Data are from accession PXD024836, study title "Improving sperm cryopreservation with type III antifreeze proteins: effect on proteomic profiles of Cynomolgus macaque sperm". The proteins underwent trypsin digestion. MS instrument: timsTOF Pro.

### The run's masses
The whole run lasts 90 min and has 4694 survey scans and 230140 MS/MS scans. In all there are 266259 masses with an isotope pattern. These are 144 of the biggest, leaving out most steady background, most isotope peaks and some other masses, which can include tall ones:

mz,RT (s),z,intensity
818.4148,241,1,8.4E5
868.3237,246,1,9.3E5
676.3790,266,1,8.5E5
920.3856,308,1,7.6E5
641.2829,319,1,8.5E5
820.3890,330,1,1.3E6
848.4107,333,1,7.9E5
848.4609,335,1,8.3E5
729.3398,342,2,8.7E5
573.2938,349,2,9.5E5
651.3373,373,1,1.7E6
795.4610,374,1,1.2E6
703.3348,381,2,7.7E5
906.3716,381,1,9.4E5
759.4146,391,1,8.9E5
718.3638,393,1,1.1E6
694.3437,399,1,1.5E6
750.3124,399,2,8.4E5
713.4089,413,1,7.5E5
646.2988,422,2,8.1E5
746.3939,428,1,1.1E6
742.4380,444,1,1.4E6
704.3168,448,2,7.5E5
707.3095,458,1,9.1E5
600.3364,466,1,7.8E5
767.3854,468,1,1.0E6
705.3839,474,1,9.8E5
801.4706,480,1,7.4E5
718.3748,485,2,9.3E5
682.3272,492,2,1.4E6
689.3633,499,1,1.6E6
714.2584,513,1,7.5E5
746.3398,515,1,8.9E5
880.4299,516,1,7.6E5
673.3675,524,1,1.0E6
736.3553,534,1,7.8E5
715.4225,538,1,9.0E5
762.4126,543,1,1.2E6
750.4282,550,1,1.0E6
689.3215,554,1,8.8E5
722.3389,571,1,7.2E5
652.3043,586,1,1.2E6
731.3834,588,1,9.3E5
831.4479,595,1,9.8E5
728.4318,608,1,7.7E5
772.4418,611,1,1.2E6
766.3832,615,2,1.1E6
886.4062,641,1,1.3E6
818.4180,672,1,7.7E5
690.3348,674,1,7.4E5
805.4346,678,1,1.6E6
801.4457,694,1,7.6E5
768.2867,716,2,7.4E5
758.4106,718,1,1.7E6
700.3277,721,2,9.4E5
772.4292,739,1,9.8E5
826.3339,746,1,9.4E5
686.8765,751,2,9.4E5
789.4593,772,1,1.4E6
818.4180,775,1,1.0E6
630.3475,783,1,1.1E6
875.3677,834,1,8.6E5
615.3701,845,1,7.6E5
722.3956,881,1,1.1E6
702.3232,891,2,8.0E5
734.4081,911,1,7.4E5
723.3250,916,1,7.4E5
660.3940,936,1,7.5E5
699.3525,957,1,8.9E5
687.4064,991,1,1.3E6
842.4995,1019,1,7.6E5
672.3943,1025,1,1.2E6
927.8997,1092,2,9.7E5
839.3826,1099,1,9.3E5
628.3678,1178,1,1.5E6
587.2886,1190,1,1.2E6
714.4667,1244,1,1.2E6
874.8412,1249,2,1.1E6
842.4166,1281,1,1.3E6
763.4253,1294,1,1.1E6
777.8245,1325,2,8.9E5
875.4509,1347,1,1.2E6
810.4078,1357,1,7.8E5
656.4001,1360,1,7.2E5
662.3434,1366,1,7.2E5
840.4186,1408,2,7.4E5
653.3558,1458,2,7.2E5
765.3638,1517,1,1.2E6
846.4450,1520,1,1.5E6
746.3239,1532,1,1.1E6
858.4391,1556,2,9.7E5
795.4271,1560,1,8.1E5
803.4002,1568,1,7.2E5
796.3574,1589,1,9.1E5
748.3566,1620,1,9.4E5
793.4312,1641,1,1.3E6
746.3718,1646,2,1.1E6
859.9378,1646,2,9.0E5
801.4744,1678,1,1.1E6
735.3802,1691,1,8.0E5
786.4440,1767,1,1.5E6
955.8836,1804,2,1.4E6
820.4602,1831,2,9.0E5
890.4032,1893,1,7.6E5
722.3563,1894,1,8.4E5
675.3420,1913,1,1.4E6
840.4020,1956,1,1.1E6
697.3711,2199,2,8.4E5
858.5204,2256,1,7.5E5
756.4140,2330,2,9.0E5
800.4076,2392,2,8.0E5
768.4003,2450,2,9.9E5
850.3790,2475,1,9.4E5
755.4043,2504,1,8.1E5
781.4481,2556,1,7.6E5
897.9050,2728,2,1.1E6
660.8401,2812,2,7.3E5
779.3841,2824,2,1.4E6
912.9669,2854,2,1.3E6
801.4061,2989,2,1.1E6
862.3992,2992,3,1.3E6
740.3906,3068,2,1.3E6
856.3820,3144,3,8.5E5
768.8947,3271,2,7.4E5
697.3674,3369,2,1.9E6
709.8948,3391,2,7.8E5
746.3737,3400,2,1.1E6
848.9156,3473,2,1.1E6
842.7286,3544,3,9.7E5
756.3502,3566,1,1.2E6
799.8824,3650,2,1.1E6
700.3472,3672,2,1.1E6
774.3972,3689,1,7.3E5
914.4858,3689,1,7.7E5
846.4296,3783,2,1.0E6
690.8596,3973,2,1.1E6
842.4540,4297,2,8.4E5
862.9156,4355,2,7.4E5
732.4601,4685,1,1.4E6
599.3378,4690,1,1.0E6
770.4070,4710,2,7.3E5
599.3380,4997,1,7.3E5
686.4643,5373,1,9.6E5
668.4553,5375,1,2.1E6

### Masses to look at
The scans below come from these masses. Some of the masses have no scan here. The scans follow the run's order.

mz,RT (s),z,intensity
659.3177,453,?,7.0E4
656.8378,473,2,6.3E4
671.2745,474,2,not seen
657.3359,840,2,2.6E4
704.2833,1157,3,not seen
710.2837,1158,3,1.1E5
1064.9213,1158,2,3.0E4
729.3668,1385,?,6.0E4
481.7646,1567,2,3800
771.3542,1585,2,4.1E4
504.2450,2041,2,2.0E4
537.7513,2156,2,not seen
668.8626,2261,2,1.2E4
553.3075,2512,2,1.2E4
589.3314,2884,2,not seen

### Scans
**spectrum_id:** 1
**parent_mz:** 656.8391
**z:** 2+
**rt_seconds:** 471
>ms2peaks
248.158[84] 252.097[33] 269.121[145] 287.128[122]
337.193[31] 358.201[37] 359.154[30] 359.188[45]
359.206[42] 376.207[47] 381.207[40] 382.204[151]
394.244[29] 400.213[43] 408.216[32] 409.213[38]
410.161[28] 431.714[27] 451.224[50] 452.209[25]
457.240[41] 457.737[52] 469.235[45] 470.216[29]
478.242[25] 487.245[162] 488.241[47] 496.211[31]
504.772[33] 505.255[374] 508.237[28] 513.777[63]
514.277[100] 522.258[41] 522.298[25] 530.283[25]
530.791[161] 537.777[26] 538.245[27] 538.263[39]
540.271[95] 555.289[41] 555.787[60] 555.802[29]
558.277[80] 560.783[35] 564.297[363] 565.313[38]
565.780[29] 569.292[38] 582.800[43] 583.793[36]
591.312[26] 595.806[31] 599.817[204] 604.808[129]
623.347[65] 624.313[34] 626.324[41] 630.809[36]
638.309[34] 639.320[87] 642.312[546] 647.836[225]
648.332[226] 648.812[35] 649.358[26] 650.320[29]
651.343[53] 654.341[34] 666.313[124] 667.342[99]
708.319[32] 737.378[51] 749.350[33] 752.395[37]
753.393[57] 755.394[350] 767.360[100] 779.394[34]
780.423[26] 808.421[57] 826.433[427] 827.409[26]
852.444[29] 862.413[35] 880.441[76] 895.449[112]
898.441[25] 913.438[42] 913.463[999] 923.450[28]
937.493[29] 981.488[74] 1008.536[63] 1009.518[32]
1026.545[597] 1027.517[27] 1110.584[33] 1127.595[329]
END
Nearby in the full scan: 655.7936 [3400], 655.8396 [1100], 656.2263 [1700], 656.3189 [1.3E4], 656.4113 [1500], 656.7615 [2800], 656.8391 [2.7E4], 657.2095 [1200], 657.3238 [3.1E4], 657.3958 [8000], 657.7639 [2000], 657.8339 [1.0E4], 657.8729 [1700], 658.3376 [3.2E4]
Possible sequences:
1. NATLSALHEQTK [very high]
Fragment annotation: y2 = 248.158, b3-H2O = 269.121, b3 = 287.128, y3-H2O = 358.201, internal EQT = 359.154, y3-NH3 = 359.188, b4-H2O = 382.204, b4 = 400.213, internal SALH = 409.213, internal ALHE = 451.224, y8++ = 457.240, b9++ = 469.235, b5-NH3 = 470.216, b5 = 487.245, internal HEQT = 496.211, y9-H2O++ = 504.772, y4 = 505.255, y9++ = 513.777, a6 = 530.283, b6-H2O = 540.271, y10-H2O++ = 555.289, y10-NH3++ = 555.787, b6 = 558.277, y10++ = 564.297, y11++ = 599.817, y5 = 642.312, precursor-H2O++ = 647.836, precursor-H2O++ iso1 = 648.332, b7-NH3 = 654.341, y6-H2O = 737.378, y6 = 755.394, a8 = 780.423, b8 = 808.421, y7 = 826.433, y8-H2O = 895.449, y8 = 913.463, y9-H2O = 1008.536, y9-NH3 = 1009.518, y9 = 1026.545, y10 = 1127.595

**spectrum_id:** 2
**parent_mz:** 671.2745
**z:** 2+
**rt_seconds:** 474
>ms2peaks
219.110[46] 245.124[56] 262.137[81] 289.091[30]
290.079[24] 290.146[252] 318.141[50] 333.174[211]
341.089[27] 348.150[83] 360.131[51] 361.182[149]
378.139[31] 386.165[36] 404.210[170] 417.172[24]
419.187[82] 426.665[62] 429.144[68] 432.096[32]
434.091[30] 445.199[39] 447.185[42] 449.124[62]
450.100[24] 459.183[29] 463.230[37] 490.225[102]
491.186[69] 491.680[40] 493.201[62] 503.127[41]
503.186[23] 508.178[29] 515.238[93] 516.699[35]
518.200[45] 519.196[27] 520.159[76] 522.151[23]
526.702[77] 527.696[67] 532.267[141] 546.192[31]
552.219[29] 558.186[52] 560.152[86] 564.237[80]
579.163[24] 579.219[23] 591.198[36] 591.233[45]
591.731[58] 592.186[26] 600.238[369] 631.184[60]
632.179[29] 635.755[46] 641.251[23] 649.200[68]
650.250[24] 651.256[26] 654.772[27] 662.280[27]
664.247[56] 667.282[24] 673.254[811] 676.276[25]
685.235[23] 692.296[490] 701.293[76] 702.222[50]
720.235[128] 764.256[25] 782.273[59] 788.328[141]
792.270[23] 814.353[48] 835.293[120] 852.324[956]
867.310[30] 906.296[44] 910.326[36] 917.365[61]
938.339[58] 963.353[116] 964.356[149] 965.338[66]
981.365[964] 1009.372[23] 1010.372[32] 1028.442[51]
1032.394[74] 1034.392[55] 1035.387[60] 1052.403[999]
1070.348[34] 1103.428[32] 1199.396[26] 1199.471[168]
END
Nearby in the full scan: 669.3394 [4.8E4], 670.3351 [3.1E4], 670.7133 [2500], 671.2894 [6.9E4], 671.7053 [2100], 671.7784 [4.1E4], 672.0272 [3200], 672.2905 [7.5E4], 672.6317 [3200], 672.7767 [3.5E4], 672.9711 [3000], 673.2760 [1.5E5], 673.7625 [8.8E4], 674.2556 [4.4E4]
Possible sequences:
1. AAFAEC(cam)C(cam)QAADK [very high]
Fragment annotation: internal AF = 219.110, y2 = 262.137, internal C(cam)Q = 289.091, internal EC(cam) = 290.079, b3 = 290.146, y3 = 333.174, internal FAE = 348.150, internal C(cam)QA = 360.131, b4 = 361.182, internal QAAD = 386.165, y4 = 404.210, internal AFAE = 419.187, y7++ = 426.665, internal C(cam)C(cam)Q = 449.124, b5 = 490.225, y8++ = 491.186, internal FAEC(cam) = 508.178, y5-NH3 = 515.238, internal C(cam)C(cam)QA = 520.159, y9++ = 526.702, y5 = 532.267, y10-H2O++ = 591.233, y10-NH3++ = 591.731, y10++ = 600.238, y11++ = 635.755, b6 = 650.250, y6 = 692.296, b7-H2O = 792.270, y7-NH3 = 835.293, y7 = 852.324, b8 = 938.339, y8-H2O = 963.353, y8 = 981.365, b9 = 1009.372, y9-H2O = 1034.392, y9-H2O iso1 = 1035.387, y9 = 1052.403, y10 = 1199.471

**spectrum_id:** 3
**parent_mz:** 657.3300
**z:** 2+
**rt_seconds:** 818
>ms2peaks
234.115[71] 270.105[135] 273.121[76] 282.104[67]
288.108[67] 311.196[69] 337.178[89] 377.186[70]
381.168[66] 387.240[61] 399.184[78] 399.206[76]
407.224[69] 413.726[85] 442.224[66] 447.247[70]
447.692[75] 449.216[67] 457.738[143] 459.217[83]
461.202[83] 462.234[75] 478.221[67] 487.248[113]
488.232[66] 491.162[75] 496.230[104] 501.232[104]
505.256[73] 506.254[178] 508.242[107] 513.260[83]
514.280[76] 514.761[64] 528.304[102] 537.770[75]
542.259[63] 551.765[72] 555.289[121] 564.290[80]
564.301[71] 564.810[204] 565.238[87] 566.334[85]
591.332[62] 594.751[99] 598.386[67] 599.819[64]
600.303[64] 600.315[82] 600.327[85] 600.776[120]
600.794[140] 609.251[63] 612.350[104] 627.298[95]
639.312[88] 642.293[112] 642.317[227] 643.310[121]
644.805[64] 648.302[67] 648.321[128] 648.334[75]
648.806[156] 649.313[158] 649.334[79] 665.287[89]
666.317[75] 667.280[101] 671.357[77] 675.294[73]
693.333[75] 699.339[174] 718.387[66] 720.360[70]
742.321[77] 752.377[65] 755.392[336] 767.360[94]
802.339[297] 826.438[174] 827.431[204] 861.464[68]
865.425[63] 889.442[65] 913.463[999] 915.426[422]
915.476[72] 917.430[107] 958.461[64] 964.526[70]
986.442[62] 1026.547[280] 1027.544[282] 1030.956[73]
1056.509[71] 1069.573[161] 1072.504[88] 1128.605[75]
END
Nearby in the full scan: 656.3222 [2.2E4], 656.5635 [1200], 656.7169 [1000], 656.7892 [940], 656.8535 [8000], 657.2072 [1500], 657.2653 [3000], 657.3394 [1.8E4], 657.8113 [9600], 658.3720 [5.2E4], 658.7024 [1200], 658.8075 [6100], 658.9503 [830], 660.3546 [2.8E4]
Relative to scan 1, this peptide measures about 0.98 Da heavier. The peaks in common include that scan's y4, y5, y6, y7, y8, y9, y10++ and y11++. Shifted by that mass: scan 1's b5 to 488.232.
Possible sequences:
1. N(deam)ATLSALHEQTK [very high]
Fragment annotation: b3-H2O = 270.105, y7++ = 413.726, y4-H2O = 487.248, b5 = 488.232, y4 = 505.256, y10-H2O++ = 555.289, y10++ = 564.301, y11++ = 599.819, y11++ iso1 = 600.315, y5 = 642.317, precursor-H2O++ = 648.334, precursor-NH3++ = 648.806, precursor-NH3++ iso1 = 649.313, y6 = 755.392, y7 = 826.438, y8 = 913.463, y9 = 1026.547, y9 iso1 = 1027.544

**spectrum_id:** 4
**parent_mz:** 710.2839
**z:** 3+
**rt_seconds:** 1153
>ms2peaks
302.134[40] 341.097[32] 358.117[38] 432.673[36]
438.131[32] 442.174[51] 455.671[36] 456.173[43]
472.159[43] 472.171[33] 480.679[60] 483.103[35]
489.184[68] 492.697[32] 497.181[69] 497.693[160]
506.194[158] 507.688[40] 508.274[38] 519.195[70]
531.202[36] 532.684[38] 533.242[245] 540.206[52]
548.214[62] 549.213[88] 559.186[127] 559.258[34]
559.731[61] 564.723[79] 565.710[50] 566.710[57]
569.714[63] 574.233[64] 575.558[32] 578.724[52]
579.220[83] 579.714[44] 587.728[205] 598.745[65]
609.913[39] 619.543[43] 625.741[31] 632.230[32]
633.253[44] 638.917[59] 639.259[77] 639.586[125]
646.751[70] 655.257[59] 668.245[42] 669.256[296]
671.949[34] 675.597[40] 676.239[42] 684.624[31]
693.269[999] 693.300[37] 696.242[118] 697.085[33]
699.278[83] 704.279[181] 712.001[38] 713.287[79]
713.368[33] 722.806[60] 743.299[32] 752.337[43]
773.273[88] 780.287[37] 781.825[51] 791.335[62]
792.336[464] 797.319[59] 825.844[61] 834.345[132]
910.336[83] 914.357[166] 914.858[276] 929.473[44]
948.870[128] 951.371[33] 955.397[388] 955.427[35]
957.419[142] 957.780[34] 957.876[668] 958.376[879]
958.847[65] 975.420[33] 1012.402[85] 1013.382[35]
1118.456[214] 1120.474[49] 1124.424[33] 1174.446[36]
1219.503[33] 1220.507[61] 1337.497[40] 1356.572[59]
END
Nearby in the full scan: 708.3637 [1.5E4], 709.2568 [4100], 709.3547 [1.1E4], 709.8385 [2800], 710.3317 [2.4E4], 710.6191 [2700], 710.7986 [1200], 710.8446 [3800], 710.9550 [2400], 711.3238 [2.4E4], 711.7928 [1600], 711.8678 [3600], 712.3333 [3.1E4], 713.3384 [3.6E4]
Possible sequences:
1. DVSC(cam)SHSHTYYVC(cam)GWDR [very high]
Fragment annotation: b3 = 302.134, b8++ = 455.671, internal SC(cam)SH = 472.159, b9++ = 506.194, y4 = 533.242, y8++ = 559.731, b10-H2O++ = 578.724, b10++ = 587.728, y14+++ = 609.913, y15+++ = 638.917, b6-H2O = 668.245, b11++ = 669.256, y5-NH3 = 676.239, y5 = 693.269, precursor-H2O+++ = 704.279, y11-H2O++ = 713.287, b7 = 773.273, y12-H2O++ = 781.825, y6 = 792.336, y13++ = 834.345, b8 = 910.336, y14++ = 914.357, y14++ iso1 = 914.858, y15-H2O++ = 948.870, y7 = 955.397, y15++ = 957.876, y15++ iso1 = 958.376, y8 = 1118.456, b10 = 1174.446, y9 = 1219.503, b11 = 1337.497, y10 = 1356.572

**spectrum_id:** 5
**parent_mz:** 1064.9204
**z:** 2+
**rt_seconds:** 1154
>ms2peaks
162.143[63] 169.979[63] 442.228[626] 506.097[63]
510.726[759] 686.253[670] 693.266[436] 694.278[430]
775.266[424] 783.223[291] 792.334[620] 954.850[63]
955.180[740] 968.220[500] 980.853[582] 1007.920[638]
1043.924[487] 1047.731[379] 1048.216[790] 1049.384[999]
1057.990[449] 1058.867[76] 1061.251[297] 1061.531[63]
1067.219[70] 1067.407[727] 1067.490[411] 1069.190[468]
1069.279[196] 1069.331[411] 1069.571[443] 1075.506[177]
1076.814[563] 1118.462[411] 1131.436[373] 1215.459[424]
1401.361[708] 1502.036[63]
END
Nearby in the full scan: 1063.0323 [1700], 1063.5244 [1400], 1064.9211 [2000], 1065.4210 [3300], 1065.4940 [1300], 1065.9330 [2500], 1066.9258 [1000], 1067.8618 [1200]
Same neutral mass as scan 4, at another charge and at about the same time. Shared peaks include that scan's y5, y6 and y8.
Possible sequences:
1. DVSC(cam)SHSHTYYVC(cam)GWDR [high]
Fragment annotation: b6 = 686.253, y5 = 693.266, y6 = 792.334, y8 = 1118.462

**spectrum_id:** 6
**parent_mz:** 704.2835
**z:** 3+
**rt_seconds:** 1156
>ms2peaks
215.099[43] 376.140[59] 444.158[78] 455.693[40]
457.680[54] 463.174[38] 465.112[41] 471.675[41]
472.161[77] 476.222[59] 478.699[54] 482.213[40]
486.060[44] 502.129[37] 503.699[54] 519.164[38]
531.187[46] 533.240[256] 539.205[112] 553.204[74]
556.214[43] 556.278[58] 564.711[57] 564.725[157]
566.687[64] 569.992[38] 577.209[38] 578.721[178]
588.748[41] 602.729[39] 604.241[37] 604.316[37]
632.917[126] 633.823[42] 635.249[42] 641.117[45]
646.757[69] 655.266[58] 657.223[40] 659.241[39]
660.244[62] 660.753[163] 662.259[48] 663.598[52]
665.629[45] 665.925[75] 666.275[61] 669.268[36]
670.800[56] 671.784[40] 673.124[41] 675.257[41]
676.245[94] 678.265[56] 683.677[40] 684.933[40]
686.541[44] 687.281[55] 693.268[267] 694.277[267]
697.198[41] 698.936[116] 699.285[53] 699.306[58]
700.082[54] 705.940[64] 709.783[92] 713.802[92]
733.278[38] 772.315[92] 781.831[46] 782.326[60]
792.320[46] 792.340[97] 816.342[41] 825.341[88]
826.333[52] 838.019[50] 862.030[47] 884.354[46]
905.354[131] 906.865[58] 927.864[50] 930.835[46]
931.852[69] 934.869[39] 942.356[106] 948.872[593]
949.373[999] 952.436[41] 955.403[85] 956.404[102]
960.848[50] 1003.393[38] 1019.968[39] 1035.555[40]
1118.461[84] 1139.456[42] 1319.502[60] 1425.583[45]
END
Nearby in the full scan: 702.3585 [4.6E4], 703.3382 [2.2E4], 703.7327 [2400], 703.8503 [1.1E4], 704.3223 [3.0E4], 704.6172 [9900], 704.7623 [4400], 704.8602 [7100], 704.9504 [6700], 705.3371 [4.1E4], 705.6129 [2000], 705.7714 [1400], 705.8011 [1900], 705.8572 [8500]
Relative to scan 5, the neutral mass is about 18.00 Da lighter. Recurring here: scan 5's y5, y6 and y8.
Possible sequences:
1. DVSC(cam)SHSHT(-h2o)YYVC(cam)GWDR [low]
2. DVSC(cam)SHS(-h2o)HTYYVC(cam)GWDR [very low]
Same sequence; the site is what is uncertain.
Fragment annotation under the best match: b2 = 215.099, b4-H2O = 444.158, y3 = 476.222, internal C(cam)GWD = 519.164, b5-H2O = 531.187, y4 = 533.240, b10++ = 578.721, y15+++ = 632.917, b11++ = 660.244, y5-H2O = 675.257, y5-NH3 = 676.245, y5 = 693.268, b12++ = 709.783, y12++ = 781.831, y12++ iso1 = 782.326, y6 = 792.340, y13-H2O++ = 816.342, y13++ = 825.341, y14++ = 905.354, y15++ = 948.872, y15++ iso1 = 949.373, y7 = 955.403, y7 iso1 = 956.404, y8 = 1118.461, b11 = 1319.502, y11 = 1425.583

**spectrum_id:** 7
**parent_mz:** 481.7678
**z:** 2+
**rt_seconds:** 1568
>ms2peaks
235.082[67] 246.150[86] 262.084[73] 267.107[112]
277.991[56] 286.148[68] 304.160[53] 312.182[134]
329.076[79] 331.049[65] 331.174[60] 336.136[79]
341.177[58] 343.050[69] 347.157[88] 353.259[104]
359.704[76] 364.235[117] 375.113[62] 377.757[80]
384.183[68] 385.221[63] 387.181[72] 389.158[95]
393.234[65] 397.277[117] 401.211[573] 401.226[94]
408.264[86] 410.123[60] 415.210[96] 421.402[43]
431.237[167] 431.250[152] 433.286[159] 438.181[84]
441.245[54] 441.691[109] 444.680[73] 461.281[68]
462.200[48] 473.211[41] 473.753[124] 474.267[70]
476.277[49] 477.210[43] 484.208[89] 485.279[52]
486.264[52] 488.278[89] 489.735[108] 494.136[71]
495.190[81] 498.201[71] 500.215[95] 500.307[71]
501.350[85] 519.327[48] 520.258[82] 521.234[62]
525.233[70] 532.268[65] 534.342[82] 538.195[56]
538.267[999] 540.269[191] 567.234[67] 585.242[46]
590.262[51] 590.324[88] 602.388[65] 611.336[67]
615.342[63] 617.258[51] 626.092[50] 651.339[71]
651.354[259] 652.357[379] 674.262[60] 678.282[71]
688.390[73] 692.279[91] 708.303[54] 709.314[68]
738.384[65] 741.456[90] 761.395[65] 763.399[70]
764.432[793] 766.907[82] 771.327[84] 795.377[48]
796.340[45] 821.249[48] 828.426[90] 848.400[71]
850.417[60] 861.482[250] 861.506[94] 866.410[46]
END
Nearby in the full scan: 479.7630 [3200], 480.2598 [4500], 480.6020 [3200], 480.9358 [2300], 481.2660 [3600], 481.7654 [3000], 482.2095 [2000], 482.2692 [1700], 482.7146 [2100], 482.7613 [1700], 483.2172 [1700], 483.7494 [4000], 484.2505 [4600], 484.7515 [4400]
Possible sequences:
1. TPLLHPER [very high]
Fragment annotation: y2-H2O = 286.148, y2 = 304.160, internal LLH = 364.235, y3-NH3 = 384.183, y3 = 401.211, y7++ = 431.250, internal PLLH = 461.281, y4-H2O = 520.258, y4-NH3 = 521.234, y4 = 538.267, y5 = 651.354, y6 = 764.432, y7 = 861.506

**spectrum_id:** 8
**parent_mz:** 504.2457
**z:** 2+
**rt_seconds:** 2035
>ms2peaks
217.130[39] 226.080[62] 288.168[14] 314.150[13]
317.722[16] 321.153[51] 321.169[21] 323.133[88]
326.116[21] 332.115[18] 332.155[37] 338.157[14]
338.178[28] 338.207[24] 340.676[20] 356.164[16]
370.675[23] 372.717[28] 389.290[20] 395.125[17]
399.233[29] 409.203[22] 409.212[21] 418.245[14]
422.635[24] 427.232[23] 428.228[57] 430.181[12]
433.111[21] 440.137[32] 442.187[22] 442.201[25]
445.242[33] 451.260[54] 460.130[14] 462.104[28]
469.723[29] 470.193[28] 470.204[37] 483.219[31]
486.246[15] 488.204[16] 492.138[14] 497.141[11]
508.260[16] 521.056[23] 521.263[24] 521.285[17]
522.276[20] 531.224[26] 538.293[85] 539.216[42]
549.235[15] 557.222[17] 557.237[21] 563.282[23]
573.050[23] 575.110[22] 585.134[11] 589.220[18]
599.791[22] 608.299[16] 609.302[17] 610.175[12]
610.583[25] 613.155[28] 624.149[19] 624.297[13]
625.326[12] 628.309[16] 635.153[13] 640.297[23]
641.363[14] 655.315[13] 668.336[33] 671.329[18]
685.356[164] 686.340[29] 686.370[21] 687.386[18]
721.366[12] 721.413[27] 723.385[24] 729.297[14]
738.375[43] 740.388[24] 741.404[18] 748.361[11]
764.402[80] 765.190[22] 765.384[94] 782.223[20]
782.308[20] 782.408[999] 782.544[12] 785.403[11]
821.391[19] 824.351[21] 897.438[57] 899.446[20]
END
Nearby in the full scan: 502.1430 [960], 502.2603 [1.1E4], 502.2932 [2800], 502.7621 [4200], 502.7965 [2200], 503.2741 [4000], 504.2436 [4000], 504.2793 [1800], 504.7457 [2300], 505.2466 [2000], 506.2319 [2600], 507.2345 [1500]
Possible sequences: not identified

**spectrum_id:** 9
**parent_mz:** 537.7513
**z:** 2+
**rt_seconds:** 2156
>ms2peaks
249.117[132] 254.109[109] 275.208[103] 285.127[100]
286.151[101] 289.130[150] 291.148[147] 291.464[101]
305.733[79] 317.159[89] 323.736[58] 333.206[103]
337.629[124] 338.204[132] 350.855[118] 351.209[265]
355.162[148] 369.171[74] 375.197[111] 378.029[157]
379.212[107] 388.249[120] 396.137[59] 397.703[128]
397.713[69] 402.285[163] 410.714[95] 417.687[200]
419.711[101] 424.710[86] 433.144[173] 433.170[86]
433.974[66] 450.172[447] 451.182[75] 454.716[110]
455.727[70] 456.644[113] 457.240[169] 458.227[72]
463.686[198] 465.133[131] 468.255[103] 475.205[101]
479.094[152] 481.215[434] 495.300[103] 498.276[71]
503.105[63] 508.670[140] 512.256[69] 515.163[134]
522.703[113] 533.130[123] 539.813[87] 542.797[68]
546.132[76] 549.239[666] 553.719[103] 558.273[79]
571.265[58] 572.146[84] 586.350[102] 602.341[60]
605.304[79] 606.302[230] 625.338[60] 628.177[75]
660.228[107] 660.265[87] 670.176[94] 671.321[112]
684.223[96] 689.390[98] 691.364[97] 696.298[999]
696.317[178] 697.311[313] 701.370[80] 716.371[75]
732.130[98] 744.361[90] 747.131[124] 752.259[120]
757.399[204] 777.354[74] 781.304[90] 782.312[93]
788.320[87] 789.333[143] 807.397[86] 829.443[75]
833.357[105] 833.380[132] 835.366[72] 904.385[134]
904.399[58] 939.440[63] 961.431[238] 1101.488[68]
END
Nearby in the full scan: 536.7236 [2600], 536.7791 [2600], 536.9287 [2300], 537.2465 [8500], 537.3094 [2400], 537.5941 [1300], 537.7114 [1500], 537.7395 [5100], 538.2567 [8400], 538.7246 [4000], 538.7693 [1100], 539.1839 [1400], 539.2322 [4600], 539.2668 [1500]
Possible sequences:
1. LGAHFVC(cam)DR [high]
Fragment annotation: a4 = 351.209, b4 = 379.212, y3-NH3 = 433.144, y3 = 450.172, y8++ = 481.215, y4 = 549.239, b6 = 625.338, y5 = 696.317, y6 = 833.380, y7 = 904.399, y8 = 961.431

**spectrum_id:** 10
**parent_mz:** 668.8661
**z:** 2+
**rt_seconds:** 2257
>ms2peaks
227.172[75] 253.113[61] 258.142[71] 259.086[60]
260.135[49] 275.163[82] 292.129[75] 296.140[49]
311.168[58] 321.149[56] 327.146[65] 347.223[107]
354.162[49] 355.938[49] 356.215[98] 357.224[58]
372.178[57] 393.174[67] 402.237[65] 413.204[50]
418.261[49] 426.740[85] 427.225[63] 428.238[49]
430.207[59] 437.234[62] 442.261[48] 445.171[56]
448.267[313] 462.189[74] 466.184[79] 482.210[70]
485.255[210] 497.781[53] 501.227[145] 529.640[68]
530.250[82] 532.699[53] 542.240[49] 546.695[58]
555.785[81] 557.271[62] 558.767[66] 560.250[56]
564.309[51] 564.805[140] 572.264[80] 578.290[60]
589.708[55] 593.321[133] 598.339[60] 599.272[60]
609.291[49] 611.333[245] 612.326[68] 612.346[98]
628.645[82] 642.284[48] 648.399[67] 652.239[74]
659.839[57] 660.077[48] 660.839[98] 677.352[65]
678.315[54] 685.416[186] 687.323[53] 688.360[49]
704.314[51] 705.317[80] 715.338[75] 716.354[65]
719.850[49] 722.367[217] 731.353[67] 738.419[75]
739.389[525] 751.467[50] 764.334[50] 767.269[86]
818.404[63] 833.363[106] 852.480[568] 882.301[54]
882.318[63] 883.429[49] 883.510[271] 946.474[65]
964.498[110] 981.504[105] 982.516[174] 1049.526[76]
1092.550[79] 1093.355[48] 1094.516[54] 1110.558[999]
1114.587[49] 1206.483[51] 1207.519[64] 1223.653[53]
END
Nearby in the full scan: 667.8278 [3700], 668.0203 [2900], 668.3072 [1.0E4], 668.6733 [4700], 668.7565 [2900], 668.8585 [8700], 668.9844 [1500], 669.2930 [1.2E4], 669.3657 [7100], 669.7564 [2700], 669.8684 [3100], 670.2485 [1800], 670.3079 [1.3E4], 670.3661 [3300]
Possible sequences:
1. LIEEIQYTSIK [very high]
Fragment annotation: b2 = 227.172, y3 = 347.223, b3 = 356.215, internal QYT = 393.174, y7++ = 426.740, y4 = 448.267, b4 = 485.255, y9++ = 555.785, y5-H2O = 593.321, b5 = 598.339, y5 = 611.333, y10++ = 612.326, y6-NH3 = 722.367, y6 = 739.389, y7 = 852.480, y8-NH3 = 964.498, y8 = 981.504, y9-H2O = 1092.550, y9 = 1110.558, y10 = 1223.653

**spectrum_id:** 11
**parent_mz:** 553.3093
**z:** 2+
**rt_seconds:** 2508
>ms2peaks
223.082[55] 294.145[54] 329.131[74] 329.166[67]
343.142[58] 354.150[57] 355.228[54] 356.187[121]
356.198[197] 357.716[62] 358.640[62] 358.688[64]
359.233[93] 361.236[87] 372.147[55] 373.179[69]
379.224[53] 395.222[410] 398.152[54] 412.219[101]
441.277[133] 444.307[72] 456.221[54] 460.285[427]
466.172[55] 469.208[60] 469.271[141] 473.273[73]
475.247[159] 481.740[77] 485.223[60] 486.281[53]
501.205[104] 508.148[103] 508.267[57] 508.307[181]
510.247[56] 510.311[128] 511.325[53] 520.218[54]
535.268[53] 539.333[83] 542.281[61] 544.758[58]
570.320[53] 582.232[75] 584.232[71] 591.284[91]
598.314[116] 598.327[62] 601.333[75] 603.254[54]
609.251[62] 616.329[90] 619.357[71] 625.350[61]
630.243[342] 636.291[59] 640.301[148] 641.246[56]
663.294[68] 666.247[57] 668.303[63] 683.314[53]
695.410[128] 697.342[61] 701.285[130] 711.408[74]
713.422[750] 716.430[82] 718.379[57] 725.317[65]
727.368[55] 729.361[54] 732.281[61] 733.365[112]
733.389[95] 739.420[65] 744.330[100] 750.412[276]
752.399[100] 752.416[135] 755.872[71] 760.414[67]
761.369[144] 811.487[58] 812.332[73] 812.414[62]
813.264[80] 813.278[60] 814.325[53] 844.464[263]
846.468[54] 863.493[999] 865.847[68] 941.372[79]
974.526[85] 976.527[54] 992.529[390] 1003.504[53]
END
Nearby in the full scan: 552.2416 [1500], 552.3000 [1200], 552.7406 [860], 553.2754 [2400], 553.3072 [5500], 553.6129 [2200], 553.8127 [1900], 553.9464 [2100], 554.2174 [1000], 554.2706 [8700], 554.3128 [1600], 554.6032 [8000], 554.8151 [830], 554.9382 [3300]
Possible sequences:
1. IEINQIFTK [very high]
Fragment annotation: internal INQ = 356.187, y3 = 395.222, internal INQI = 469.271, y4 = 508.307, a5 = 570.320, b5 = 598.314, b6 = 711.408, y6-NH3 = 733.389, y6 = 750.412, y7-NH3 = 846.468, y7 = 863.493, y8-H2O = 974.526, y8 = 992.529

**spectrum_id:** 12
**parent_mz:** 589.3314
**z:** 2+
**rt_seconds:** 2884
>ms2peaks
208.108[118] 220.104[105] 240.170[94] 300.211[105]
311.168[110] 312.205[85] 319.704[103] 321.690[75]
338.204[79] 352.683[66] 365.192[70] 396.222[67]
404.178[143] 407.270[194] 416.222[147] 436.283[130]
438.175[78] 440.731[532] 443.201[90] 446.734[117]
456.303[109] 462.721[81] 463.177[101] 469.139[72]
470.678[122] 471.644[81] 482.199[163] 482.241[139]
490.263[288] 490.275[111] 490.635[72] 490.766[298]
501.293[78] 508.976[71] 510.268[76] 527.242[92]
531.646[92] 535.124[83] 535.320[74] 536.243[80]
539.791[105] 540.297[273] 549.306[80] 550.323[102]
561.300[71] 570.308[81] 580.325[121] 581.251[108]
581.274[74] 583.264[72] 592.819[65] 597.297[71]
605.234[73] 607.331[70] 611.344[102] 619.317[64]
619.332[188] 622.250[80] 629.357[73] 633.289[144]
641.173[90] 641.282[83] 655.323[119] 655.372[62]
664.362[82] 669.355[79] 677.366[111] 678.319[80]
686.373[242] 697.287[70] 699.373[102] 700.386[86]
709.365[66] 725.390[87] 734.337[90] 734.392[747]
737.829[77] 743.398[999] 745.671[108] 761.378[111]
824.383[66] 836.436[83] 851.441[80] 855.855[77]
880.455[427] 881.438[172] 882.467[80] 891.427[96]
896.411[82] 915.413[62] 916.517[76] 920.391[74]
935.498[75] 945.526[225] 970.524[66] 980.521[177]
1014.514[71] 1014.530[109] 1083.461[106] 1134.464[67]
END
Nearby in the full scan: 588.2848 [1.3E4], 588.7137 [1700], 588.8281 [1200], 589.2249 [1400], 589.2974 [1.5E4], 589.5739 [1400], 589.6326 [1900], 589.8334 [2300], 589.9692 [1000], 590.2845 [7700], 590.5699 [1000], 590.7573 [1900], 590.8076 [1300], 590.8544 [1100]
Possible sequences: unknown

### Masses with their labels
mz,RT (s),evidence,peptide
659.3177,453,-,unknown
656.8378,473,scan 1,NATLSALHEQTK
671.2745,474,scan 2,AAFAEC(cam)C(cam)QAADK
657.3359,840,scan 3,N(deam)ATLSALHEQTK
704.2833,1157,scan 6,DVSC(cam)SHSHT(-h2o)YYVC(cam)GWDR (site uncertain)
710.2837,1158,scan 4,DVSC(cam)SHSHTYYVC(cam)GWDR
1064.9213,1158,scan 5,DVSC(cam)SHSHTYYVC(cam)GWDR
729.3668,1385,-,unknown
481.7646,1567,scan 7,TPLLHPER
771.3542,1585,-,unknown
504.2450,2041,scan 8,unknown
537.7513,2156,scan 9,LGAHFVC(cam)DR
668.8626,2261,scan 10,LIEEIQYTSIK
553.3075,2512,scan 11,IEINQIFTK
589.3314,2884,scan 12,unknown